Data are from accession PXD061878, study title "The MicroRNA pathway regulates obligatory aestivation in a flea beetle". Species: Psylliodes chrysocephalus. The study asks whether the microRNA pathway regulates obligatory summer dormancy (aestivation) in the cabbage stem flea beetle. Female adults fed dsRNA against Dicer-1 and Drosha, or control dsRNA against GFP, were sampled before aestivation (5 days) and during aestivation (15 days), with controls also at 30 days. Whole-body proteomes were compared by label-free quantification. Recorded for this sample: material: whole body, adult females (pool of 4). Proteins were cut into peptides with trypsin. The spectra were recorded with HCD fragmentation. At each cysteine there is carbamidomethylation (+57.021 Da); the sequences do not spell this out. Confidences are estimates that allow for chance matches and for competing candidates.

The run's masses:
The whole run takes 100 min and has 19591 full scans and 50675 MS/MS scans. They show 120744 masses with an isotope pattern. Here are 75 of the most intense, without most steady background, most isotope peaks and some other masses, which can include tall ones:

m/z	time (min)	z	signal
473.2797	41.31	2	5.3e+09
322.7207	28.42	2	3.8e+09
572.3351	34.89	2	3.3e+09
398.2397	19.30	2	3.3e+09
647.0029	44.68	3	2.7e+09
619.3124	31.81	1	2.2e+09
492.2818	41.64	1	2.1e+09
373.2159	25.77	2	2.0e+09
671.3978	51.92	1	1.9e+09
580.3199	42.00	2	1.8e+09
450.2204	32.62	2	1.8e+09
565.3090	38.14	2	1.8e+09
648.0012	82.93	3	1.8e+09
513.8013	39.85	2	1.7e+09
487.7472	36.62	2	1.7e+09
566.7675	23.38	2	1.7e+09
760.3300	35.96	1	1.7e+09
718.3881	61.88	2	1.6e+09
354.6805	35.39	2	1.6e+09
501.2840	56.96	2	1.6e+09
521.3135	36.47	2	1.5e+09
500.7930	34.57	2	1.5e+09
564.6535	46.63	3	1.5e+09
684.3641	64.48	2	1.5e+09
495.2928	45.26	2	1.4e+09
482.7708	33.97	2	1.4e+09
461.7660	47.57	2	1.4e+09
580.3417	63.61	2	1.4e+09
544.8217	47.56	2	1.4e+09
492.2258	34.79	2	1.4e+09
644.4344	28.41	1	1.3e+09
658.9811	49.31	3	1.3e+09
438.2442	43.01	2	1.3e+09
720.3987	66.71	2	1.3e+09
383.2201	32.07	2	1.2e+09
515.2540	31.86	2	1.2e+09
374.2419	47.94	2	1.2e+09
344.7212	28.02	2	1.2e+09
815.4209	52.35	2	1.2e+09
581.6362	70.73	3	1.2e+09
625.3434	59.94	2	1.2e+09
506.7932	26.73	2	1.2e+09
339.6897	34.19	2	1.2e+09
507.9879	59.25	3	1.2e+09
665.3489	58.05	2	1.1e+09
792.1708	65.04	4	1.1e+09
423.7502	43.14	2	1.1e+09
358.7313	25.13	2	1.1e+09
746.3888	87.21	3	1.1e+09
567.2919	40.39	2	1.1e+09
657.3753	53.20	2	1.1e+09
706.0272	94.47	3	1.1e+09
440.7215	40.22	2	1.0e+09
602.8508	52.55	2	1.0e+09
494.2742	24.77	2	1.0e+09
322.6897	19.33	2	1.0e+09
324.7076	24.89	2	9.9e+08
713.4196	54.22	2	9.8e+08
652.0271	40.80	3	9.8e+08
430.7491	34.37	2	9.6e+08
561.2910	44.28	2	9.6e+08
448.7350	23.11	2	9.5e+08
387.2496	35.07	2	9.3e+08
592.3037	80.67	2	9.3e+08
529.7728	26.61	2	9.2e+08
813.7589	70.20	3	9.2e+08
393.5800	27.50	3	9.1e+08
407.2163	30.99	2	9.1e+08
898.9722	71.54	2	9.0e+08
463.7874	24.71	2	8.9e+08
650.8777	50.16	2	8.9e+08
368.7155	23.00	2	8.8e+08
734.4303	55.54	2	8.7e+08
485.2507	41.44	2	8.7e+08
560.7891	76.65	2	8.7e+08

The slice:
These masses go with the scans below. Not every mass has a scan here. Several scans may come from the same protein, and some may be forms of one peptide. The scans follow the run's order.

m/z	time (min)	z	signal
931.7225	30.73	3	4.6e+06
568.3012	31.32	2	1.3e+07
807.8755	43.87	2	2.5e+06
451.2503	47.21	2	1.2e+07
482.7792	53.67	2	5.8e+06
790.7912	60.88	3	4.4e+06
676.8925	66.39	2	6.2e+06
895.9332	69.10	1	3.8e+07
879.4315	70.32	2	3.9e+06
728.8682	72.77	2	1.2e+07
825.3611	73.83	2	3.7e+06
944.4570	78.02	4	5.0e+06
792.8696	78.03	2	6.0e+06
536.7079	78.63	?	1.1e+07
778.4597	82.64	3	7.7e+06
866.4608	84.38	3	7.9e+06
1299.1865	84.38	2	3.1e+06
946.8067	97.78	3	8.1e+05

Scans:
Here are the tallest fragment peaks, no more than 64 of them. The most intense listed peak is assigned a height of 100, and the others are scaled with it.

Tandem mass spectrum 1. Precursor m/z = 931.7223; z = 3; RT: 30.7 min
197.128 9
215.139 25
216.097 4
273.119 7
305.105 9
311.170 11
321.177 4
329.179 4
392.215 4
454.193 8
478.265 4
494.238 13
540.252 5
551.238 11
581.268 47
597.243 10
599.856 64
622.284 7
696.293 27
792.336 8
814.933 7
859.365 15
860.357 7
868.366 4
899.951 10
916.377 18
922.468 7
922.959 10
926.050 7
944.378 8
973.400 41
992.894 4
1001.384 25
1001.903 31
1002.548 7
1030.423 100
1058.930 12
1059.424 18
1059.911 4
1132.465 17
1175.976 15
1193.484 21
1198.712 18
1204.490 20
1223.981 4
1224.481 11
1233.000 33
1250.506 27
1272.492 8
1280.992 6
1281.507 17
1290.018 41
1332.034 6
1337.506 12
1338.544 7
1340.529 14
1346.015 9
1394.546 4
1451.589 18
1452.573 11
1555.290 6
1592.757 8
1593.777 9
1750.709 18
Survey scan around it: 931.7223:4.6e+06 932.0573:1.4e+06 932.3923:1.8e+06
Peak annotations: y10 = 1030.423, y5 = 581.268, y9 = 973.400, y29++ = 1290.018, y28++ = 1233.000, y12 = 1250.506, y6 = 696.293, b2 = 215.139, y11 = 1193.484, y27++ = 1204.490, y20 = 1750.709, y24++ M+1 = 1059.424, y15 = 1451.589, y8 = 916.377, y29-NH3++ = 1281.507, y25++ = 1132.465, y7 = 859.365, y26++ = 1175.976, y30++ = 1340.529, y4 = 494.238, y24++ = 1058.930, y28-NH3++ = 1224.481, b3-H2O = 311.170, y11++ = 597.243, b2-H2O = 197.128, y21++ = 944.378, b20-NH3++ = 792.336, precursor-NH3+++ = 926.050, y2-NH3 = 273.119, y30-NH3++ = 1332.034, y29-H2O++ = 1280.992, int. TN = 216.097, b3 = 329.179, y23-NH3++ = 992.894, y28-H2O++ = 1223.981, y14 = 1394.546
Best match: LTNGGSFDGGHGGGGAGGSGYGGGYDSGFDR - firm
Protein: Uncharacterized protein (PSYICH_LOCUS12751, A0A9P0D3B8)

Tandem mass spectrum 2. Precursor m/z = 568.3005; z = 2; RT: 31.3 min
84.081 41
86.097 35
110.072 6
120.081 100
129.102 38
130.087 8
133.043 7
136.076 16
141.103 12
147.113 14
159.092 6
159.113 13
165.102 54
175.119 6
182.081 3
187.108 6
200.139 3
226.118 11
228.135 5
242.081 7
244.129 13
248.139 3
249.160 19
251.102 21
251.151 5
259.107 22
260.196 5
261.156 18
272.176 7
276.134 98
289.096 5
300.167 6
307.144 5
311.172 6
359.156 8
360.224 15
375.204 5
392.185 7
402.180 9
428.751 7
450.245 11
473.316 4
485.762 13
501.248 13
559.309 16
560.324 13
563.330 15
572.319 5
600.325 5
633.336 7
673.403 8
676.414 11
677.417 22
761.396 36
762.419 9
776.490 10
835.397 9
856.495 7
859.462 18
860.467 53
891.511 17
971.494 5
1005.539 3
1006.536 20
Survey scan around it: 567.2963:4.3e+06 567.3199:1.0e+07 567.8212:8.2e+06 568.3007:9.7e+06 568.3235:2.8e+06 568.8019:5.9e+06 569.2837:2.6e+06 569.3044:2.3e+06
Peak annotations: imm F = 120.081, b2 = 276.134, y8 = 860.467, imm K-NH3 = 84.081, y1-H2O = 129.102, y7 = 761.396, imm L/I = 86.097, b2-NH3 = 259.107, y2 = 261.156, y3 = 360.224, y1 = 147.113, y2-NH3 = 244.129, int. GACI = 402.180, y1-NH3 = 130.087, imm C(cam) = 133.043, y5 = 633.336, b3 = 375.204, int. QV = 228.135, int. GAC = 289.096, a2 = 248.139, int. QV-CO = 200.139
Best match: FQVGACIVNK - firm
Protein: dCMP deaminase (PSYICH_LOCUS12840, A0A9P0GFC8)
Apparently also in the isolation window: KDDVILFAGR, charge 2, m/z 567.32; its peaks: y1 = 175.119, b3 = 359.156, y4 = 450.245, y5 = 563.330, y6 = 676.414, y9 = 1005.539

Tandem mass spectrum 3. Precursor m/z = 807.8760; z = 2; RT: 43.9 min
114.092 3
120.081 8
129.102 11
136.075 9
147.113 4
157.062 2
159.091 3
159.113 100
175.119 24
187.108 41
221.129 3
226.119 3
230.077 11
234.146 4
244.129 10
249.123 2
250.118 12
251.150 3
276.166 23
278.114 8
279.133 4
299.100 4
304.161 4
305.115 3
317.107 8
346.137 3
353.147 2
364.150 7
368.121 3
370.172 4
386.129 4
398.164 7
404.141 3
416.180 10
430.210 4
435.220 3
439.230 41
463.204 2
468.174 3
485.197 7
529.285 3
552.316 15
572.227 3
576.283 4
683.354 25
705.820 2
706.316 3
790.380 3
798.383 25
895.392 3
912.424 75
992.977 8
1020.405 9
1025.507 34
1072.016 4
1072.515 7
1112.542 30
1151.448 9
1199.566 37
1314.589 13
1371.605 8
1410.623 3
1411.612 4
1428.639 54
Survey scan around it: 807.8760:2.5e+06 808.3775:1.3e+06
Peak annotations: a2 = 159.113, y7 = 912.424, y13 = 1428.639, y3 = 439.230, b2 = 187.108, y10 = 1199.566, y8 = 1025.507, y9 = 1112.542, y5 = 683.354, y6 = 798.383, y1 = 175.119, y2 = 276.166, y4 = 552.316, y11 = 1314.589, int. ND = 230.077, b5 = 416.180, b3 = 244.129, imm Y = 136.075, int. GGDS = 317.107, b6-H2O = 485.197, b5-H2O = 398.164, y13-NH3 = 1411.612, b3-H2O = 226.119, y13-NH3++ = 706.316, y7-NH3 = 895.392, y13-H2O = 1410.623, b7-H2O = 572.227, y13-H2O++ = 705.820
Best match: SVGGDSSINDMLYTR - firm
Protein: Glucose-methanol-choline oxidoreductase N-terminal domain-containing protein (PSYICH_LOCUS8376, A0A9P0CWK8)

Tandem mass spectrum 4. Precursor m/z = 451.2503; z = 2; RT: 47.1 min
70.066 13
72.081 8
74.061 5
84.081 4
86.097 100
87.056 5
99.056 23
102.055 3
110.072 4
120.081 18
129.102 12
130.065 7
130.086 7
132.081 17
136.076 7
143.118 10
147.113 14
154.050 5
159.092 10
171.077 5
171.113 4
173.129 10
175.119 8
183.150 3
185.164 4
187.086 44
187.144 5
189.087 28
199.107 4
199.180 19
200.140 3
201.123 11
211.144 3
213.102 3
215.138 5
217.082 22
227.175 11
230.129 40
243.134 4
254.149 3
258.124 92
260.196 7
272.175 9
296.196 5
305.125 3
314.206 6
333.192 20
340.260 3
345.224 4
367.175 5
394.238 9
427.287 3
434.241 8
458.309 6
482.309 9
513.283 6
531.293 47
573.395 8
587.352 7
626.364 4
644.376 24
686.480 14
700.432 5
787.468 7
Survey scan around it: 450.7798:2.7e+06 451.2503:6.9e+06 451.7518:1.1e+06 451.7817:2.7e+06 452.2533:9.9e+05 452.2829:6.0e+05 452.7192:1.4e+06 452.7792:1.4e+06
Peak annotations: imm L/I = 86.097, b2 = 258.124, y4 = 531.293, a2 = 230.129, y5 = 644.376, y2 = 333.192, y1 = 147.113, imm P = 70.066, y1-H2O = 129.102, imm W = 159.092, y3 = 434.241, y1-NH3 = 130.086, y4-H2O = 513.283, imm T = 74.061, int. PT-CO = 171.113, imm K-NH3 = 84.081, y5-H2O = 626.364, int. PT = 199.107, int. LP = 211.144, int. LP-CO = 183.150
Best match: AWLPTWK - firm
Protein: GH16 domain-containing protein (PSYICH_LOCUS6189, A0A9P0CSH3)
Apparently also in the isolation window: ISIELLGR, charge 2, m/z 450.78; its peaks: y1 = 175.119, b2 = 201.123, b3 = 314.206, y3 = 345.224, y4 = 458.309, y5 = 587.352, y6 = 700.432, y7 = 787.468

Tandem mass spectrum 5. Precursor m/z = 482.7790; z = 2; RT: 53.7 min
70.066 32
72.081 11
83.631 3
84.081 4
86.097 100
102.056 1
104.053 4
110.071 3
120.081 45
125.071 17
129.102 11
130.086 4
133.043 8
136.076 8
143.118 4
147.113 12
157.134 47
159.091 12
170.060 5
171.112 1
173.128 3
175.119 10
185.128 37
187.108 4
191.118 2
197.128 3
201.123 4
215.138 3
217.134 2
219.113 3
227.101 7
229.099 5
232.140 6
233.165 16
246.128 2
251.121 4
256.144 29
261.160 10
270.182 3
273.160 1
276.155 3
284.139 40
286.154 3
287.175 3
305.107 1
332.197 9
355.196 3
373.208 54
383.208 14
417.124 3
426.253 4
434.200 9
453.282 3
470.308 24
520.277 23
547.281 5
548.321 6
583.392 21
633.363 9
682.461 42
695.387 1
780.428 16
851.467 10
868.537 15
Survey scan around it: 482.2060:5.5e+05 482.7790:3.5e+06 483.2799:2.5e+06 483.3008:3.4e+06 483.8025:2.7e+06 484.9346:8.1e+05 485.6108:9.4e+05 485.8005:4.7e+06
Peak annotations: imm L/I = 86.097, y3 = 373.208, a2 = 157.134, imm F = 120.081, b2 = 185.128, imm P = 70.066, y4 = 520.277, int. FL-CO = 233.165, y6 = 780.428, y1 = 147.113, y1-H2O = 129.102, int. FL = 261.160, y7 = 851.467, y5 = 633.363, b3 = 332.197, int. PE = 227.101, imm K-NH3 = 84.081, y1-NH3 = 130.086, y2 = 276.155, int. AF = 219.113, y3-H2O = 355.196, int. AF-CO = 191.118, imm E = 102.056
Best match: LAFLFPEK - firm
Protein: Putative hydroxypyruvate isomerase (PSYICH_LOCUS4143, A0A9P0CNW0)

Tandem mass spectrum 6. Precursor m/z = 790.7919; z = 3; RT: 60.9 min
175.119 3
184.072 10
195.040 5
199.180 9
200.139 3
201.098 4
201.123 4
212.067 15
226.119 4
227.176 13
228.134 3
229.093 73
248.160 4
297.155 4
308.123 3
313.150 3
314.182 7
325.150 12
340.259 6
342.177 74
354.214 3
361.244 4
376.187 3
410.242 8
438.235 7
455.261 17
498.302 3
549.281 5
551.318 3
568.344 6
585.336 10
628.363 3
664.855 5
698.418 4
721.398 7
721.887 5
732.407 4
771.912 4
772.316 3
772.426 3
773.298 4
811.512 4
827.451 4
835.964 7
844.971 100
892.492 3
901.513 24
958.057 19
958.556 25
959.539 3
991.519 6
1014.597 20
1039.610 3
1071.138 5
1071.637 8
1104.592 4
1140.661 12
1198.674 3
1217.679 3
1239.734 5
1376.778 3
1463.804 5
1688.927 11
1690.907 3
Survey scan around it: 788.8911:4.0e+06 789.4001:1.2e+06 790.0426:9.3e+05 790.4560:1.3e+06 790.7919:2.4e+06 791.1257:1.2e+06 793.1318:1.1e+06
Peak annotations: y15++ = 844.971, b3 = 342.177, b2 = 229.093, y17++ M+1 = 958.556, y16++ = 901.513, y18++ = 1014.597, y17++ = 958.057, b4 = 455.261, b2-NH3 = 212.067, int. LI = 227.176, y10 = 1140.661, b3-NH3 = 325.150, y15 = 1688.927, y5 = 585.336, int. LI-CO = 199.180, y19++ M+1 = 1071.637, b13-H2O++ = 721.398, b4-NH3 = 438.235, a3 = 314.182, y15-H2O++ = 835.964, int. LII = 340.259, b5 = 568.344, int. PQSHV = 549.281, y11 = 1239.734, y13 = 1463.804, b13-NH3++ = 721.887, y19++ = 1071.138, int. PQ = 226.119, y7 = 811.512, y3 = 361.244, int. VT = 201.123, y6 = 698.418, a2 = 201.098, y13++ = 732.407, y2 = 248.160, y4 = 498.302, int. PQS = 313.150, int. NL = 228.134, b5-NH3 = 551.318, int. NL-CO = 200.139, y12 = 1376.778, y9 = 1039.610
Best match: NNLIIIPQSHVTEVLISHITK at M+1 - firm
Protein: Glucose-methanol-choline oxidoreductase N-terminal domain-containing protein (PSYICH_LOCUS8376, A0A9P0CWK8)

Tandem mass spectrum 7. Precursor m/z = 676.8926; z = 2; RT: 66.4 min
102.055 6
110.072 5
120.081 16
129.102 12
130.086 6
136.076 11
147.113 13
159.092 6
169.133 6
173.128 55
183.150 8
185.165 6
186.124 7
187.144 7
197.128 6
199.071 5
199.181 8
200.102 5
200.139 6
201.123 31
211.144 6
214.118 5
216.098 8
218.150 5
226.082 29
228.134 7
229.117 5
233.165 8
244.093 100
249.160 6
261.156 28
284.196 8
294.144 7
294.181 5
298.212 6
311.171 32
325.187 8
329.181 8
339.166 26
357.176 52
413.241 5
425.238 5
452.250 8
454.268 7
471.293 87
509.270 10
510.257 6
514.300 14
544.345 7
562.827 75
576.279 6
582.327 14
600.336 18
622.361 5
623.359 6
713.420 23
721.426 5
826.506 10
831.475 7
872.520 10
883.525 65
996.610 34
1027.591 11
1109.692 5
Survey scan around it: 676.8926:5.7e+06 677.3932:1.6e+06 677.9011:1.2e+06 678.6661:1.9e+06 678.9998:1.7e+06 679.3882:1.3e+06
Peak annotations: b2 = 244.093, y4 = 471.293, y8 = 883.525, b3 = 357.176, y9 = 996.610, b2-H2O = 226.082, y2 = 261.156, b3-H2O = 339.166, y6 = 713.420, y5 = 600.336, y5-H2O = 582.327, y1 = 147.113, y1-H2O = 129.102, b5-H2O = 509.270, y7 = 826.506, int. PIN = 325.187, int. PI-CO = 183.150, b4-H2O = 452.250, int. ILG = 284.196, a3 = 329.181, a2 = 216.098, y4-NH3 = 454.268, int. NI = 228.134, int. NI-CO = 200.139, int. PI = 211.144, a1 = 102.055, y1-NH3 = 130.086, b5-NH3 = 510.257, y10 = 1109.692, int. GLIE = 413.241, b6-H2O = 622.361
Best match: ENILGLIEPINK - firm
Protein: Putative hydroxypyruvate isomerase (PSYICH_LOCUS4143, A0A9P0CNW0)

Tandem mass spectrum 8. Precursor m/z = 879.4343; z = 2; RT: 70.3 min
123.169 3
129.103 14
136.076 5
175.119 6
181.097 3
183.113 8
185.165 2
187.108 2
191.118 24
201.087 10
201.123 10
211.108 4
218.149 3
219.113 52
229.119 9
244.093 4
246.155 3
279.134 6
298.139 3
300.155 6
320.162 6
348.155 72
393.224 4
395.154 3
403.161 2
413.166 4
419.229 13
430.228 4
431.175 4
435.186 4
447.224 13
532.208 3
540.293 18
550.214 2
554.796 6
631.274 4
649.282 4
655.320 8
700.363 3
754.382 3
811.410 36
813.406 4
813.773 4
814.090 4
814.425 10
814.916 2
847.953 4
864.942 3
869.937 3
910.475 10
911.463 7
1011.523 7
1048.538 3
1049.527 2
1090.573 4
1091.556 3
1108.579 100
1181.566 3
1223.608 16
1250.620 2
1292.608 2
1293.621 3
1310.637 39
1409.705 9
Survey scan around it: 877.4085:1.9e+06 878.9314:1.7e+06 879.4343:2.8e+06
Peak annotations: nothing assigned
Best match: unknown

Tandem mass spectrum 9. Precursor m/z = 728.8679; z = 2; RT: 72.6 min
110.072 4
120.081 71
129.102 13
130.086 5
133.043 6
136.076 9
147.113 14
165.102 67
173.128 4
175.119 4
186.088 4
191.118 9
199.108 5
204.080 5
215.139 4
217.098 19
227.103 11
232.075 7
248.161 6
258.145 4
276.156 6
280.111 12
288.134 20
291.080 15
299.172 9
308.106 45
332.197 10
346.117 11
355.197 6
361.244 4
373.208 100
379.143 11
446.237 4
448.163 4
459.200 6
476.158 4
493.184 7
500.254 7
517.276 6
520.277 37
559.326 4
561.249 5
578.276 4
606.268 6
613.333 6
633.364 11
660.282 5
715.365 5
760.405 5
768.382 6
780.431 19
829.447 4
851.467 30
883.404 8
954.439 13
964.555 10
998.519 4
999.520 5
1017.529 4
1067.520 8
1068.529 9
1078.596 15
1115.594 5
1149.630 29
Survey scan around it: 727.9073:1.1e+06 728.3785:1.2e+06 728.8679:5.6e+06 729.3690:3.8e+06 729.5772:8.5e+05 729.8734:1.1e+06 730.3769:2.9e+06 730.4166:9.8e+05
Compared with scan 5, the neutral mass is about 492.18 Da heavier. Recurring here: scan 5's y1, y2, y3, y4, y5, y6 and y7.
Peak annotations: y3 = 373.208, imm F = 120.081, b2 = 308.106, y4 = 520.277, y7 = 851.467, y10 = 1149.630, y6 = 780.431, y9 = 1078.596, y1 = 147.113, y1-H2O = 129.102, a2 = 280.111, int. PE = 227.103, int. CAN = 346.117, b3 = 379.143, y5 = 633.364, y8 = 964.555, int. LAF = 332.197, int. ANL = 299.172, b4 = 493.184, int. CA = 232.075, imm C(cam) = 133.043, b5 = 606.268, y3-H2O = 355.197, y2 = 276.156, int. CANL = 459.200, int. CA-CO = 204.080, b6-NH3 = 660.282, y1-NH3 = 130.086, int. PE-CO = 199.108, y2-H2O = 258.145, int. AN = 186.088, int. NLAF = 446.237, a5 = 578.276, b4-NH3 = 476.158
Best match: FCANLAFLFPEK - firm
Protein: Putative hydroxypyruvate isomerase (PSYICH_LOCUS4143, A0A9P0CNW0)
Apparently also in the isolation window: SKIEQELSTVIADYDEITK, charge 3, m/z 728.04; its peaks: y2 = 248.161, y3 = 361.244, b6 = 715.365, y6 = 768.382, y7 = 883.404, y8 = 954.439, y9 = 1067.520, b10 = 1115.594

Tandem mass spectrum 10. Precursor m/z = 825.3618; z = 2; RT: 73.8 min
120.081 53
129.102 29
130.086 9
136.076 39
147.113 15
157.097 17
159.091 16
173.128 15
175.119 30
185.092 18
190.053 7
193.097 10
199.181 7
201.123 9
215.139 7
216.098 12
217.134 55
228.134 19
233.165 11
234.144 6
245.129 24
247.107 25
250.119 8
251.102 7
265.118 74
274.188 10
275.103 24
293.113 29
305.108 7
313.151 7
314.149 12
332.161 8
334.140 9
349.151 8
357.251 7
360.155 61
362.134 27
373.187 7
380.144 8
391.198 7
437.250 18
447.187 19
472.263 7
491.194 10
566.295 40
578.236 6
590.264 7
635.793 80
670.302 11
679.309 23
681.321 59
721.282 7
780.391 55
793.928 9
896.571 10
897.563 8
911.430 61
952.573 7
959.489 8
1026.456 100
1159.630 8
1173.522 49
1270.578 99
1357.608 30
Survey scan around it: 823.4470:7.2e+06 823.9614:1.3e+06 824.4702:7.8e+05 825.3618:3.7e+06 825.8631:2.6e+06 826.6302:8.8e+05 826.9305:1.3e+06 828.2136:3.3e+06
Peak annotations: y8 = 1026.456, y10 = 1270.578, y10++ = 635.793, a2 = 265.118, y7 = 911.430, int. PFD = 360.155, y5 = 681.321, int. PF-CO = 217.134, y6 = 780.391, imm F = 120.081, y9 = 1173.522, y4 = 566.295, imm Y = 136.076, y11 = 1357.608, y1 = 175.119, b2 = 293.113, b3-H2O = 362.134, int. PF = 245.129, b2-H2O = 275.103, y11++ = 679.309, int. SPFD = 447.187, int. SP = 185.092, y3 = 437.250, int. SP-CO = 157.097, int. SPF-H2O = 314.149, y11-H2O++ = 670.302, int. PFDM = 491.194, y2 = 274.188, int. SPF = 332.161, b3 = 380.144, int. YS = 251.102, b6-H2O = 721.282, int. PFDMV = 590.264
Best match: EYSPFDMVDEYVR - firm
Protein: Glucose-methanol-choline oxidoreductase N-terminal domain-containing protein (PSYICH_LOCUS8376, A0A9P0CWK8)

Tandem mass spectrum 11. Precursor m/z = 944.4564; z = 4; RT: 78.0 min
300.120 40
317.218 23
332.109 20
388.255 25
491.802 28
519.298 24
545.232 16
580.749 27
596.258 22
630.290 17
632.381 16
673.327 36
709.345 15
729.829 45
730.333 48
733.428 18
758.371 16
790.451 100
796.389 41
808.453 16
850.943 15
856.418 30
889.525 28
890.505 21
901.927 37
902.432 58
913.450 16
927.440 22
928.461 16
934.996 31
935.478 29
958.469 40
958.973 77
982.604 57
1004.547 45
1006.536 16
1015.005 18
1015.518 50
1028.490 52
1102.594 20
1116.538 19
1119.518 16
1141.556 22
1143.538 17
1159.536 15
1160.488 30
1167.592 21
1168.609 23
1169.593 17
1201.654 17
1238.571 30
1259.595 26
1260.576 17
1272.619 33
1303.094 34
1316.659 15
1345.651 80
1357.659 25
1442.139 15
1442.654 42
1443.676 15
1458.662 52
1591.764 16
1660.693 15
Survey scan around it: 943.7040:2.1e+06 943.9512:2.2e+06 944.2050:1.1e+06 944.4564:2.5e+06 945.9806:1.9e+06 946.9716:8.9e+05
Peak annotations: y8 = 790.451, b12-H2O++ = 730.333, y10 = 1004.547, b22++ = 1303.094, b21++ = 1238.571, y9 = 889.525, y4 = 388.255, y5 = 519.298, y3 = 317.218, y11 = 1167.592, int. SDE = 332.109, b19++ = 1116.538, y7 = 733.428, y6 = 632.381, b24++ = 1442.139
Best match: LNDQDPYHHPFINPDLLSDEDEYDVGTLMAGIK at M+3 - good
Protein: Glucose-methanol-choline oxidoreductase N-terminal domain-containing protein (PSYICH_LOCUS8376, A0A9P0CWK8)

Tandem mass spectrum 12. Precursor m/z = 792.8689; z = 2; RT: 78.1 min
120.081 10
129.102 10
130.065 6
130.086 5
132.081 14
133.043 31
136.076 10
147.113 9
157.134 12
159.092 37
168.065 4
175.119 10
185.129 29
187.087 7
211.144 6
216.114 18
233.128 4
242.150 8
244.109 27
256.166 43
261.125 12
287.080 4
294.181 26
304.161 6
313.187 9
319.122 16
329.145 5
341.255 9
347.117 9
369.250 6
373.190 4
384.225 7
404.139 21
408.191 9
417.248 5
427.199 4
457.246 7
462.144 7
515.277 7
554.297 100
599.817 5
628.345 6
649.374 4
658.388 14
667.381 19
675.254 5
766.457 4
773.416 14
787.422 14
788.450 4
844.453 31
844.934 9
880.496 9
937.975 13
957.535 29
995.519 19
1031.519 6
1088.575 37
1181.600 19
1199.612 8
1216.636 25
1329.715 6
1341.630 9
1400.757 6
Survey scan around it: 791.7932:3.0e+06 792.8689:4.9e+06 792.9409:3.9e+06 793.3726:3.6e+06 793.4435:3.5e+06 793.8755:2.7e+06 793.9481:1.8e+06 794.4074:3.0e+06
Peak annotations: y4 = 554.297, imm W = 159.092, imm C(cam) = 133.043, b2 = 244.109, y2 = 294.181, b3 = 404.139, y5 = 667.381, y8 = 995.519, y9 = 1181.600, a2 = 216.114, imm Y = 136.076, imm F = 120.081, y1-H2O = 129.102, y10 = 1341.630, y7 = 880.496, y1 = 147.113, int. PYF = 408.191, y3 = 457.246, int. CWD = 462.144, int. DNV = 329.145, y1-NH3 = 130.086, y6 = 766.457
Best match: GWCWDNVLPYFK - firm
Protein: Glucose-methanol-choline oxidoreductase N-terminal domain-containing protein (PSYICH_LOCUS8376, A0A9P0CWK8)
Apparently also in the isolation window: IAALQMLADQLIER, charge 2, m/z 792.94; its peaks: y1 = 175.119, b2 = 185.129, b3 = 256.166, y2 = 304.161, b4 = 369.250, y3 = 417.248, b6 = 628.345, y5 = 658.388, y6 = 773.416, y7 = 844.453, y8 = 957.535, y9 = 1088.575, y10 = 1216.636, y11 = 1329.715, y12 = 1400.757

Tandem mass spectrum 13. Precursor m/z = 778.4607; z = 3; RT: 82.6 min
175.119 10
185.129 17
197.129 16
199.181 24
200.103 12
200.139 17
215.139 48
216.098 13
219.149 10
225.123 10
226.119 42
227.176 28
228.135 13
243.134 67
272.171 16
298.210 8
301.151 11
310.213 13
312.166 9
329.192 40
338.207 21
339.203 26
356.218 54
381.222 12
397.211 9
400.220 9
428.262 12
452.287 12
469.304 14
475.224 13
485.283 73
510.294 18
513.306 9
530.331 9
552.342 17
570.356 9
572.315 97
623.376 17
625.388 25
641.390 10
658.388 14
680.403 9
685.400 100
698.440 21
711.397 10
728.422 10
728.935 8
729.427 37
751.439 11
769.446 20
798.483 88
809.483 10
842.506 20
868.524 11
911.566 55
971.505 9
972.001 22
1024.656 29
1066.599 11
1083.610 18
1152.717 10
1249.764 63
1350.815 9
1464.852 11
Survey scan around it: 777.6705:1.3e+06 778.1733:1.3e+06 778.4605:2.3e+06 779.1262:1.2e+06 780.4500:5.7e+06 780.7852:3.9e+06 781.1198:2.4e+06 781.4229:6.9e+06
Peak annotations: y7 = 685.400, y6 = 572.315, y8 = 798.483, y5 = 485.283, b2 = 243.134, y12 = 1249.764, y9 = 911.566, b3 = 356.218, a2 = 215.139, int. PQ = 226.119, y3 = 329.192, y10 = 1024.656, int. II = 227.176, int. PQL = 339.203, y12++ = 625.388, int. II-CO = 199.181, b3-H2O = 338.207, b8 = 769.446, b11 = 1083.610, b6-H2O = 623.376, b5-H2O = 552.342, y2 = 272.171, b4 = 469.304, int. NT = 216.098, int. GAV = 228.135, y4 = 428.262, int. AGA = 200.103, int. PQLL = 452.287, int. TAGA = 301.151, b8-H2O = 751.439, y14 = 1464.852, b9 = 868.524, y11 = 1152.717, b6 = 641.390, y1 = 175.119, b2-H2O = 225.123, b7-H2O = 680.403, y3-NH3 = 312.166, y13 = 1350.815, b5 = 570.356
Best match: EIILTAGAVNTPQLLLLSGVGPR at M+1 - firm
Protein: Glucose-methanol-choline oxidoreductase N-terminal domain-containing protein (PSYICH_LOCUS8376, A0A9P0CWK8)

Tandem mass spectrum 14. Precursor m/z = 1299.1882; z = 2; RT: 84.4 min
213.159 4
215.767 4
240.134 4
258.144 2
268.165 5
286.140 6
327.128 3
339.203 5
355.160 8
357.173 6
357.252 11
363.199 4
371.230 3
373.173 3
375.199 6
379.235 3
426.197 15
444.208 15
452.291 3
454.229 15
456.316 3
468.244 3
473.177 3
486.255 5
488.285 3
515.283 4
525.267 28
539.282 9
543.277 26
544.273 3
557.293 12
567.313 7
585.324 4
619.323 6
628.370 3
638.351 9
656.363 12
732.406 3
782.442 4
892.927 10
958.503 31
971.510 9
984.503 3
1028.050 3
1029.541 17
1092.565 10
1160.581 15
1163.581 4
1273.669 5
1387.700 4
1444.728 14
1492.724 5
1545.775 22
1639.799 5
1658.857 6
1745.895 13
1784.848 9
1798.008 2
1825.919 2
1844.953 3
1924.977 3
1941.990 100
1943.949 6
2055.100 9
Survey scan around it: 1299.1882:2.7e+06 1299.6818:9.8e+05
Peak annotations: y8 = 958.503, b6-H2O = 525.267, b6 = 543.277, y14 = 1545.775, y9 = 1029.541, b5-H2O = 426.197, y10 = 1160.581, b5 = 444.208, y13 = 1444.728, y16 = 1745.895, b7 = 656.363, y18++ = 971.510, y19 = 2055.100, b7-H2O = 638.351, y15 = 1658.857, y3 = 375.199, b3 = 286.140, y5 = 619.323, b4 = 357.173, y11 = 1273.669, int. VI = 213.159, y12 = 1387.700, a6 = 515.283, y4 = 488.285, int. ASVI = 371.230, int. DASV = 373.173, y6 = 732.406, a7 = 628.370, y18-NH3 = 1924.977, y17 = 1844.953, y19++ = 1028.050, a3 = 258.144
Best match: VADASVIPVSITGNLMAPEIMIAER - firm
Protein: Glucose-methanol-choline oxidoreductase N-terminal domain-containing protein (PSYICH_LOCUS8376, A0A9P0CWK8)

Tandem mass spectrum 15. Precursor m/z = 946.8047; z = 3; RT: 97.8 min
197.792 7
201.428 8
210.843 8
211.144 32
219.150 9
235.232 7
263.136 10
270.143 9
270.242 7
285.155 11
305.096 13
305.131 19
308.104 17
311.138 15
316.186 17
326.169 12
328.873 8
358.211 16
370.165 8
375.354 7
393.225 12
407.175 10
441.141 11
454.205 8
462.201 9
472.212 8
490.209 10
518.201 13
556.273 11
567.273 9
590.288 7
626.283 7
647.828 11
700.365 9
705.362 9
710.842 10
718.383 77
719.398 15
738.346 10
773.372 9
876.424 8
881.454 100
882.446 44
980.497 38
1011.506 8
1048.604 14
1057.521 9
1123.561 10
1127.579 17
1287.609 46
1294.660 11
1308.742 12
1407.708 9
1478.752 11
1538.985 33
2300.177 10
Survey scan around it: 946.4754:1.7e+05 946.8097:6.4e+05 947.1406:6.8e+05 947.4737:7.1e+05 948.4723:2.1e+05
Peak annotations: nothing assigned
Best match: not identified

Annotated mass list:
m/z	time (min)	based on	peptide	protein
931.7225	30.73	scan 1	LTNGGSFDGGHGGGGAGGSGYGGGYDSGFDR	Uncharacterized protein (A0A9P0D3B8)
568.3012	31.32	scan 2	FQVGACIVNK	dCMP deaminase (A0A9P0GFC8)
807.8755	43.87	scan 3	SVGGDSSINDMLYTR	Glucose-methanol-choline oxidoreductase N-terminal domain-containing protein (A0A9P0CWK8)
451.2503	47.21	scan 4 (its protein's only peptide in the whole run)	AWLPTWK	GH16 domain-containing protein (A0A9P0CSH3) (rests on one peptide)
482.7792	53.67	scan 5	LAFLFPEK	Putative hydroxypyruvate isomerase (A0A9P0CNW0)
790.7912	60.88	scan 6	NNLIIIPQSHVTEVLISHITK at M+1	Glucose-methanol-choline oxidoreductase N-terminal domain-containing protein (A0A9P0CWK8)
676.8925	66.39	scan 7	ENILGLIEPINK	Putative hydroxypyruvate isomerase (A0A9P0CNW0)
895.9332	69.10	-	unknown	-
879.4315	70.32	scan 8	unknown	-
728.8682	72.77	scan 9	FCANLAFLFPEK	Putative hydroxypyruvate isomerase (A0A9P0CNW0)
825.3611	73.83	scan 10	EYSPFDMVDEYVR	Glucose-methanol-choline oxidoreductase N-terminal domain-containing protein (A0A9P0CWK8)
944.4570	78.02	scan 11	LNDQDPYHHPFINPDLLSDEDEYDVGTLMAGIK at M+3	Glucose-methanol-choline oxidoreductase N-terminal domain-containing protein (A0A9P0CWK8)
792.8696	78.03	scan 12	GWCWDNVLPYFK	Glucose-methanol-choline oxidoreductase N-terminal domain-containing protein (A0A9P0CWK8)
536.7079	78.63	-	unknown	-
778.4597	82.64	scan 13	EIILTAGAVNTPQLLLLSGVGPR at M+1	Glucose-methanol-choline oxidoreductase N-terminal domain-containing protein (A0A9P0CWK8)
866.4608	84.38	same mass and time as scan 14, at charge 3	VADASVIPVSITGNLMAPEIMIAER	Glucose-methanol-choline oxidoreductase N-terminal domain-containing protein (A0A9P0CWK8)
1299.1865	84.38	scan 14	VADASVIPVSITGNLMAPEIMIAER	Glucose-methanol-choline oxidoreductase N-terminal domain-containing protein (A0A9P0CWK8)
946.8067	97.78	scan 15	unknown	-

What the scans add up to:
- Scans 3, 6, 10, 11, 12, 13 and 14: 7 peptides of Glucose-methanol-choline oxidoreductase N-terminal domain-containing protein (PSYICH_LOCUS8376, A0A9P0CWK8). These scans cover residues 20-32, 153-167, 183-194, 280-300, 321-343, 569-601 and 681-705 of its 718 residues.
- Scans 5, 7 and 9: 3 peptides of Putative hydroxypyruvate isomerase (PSYICH_LOCUS4143, A0A9P0CNW0). These scans cover residues 45-56 and 176-187 of its 302 residues.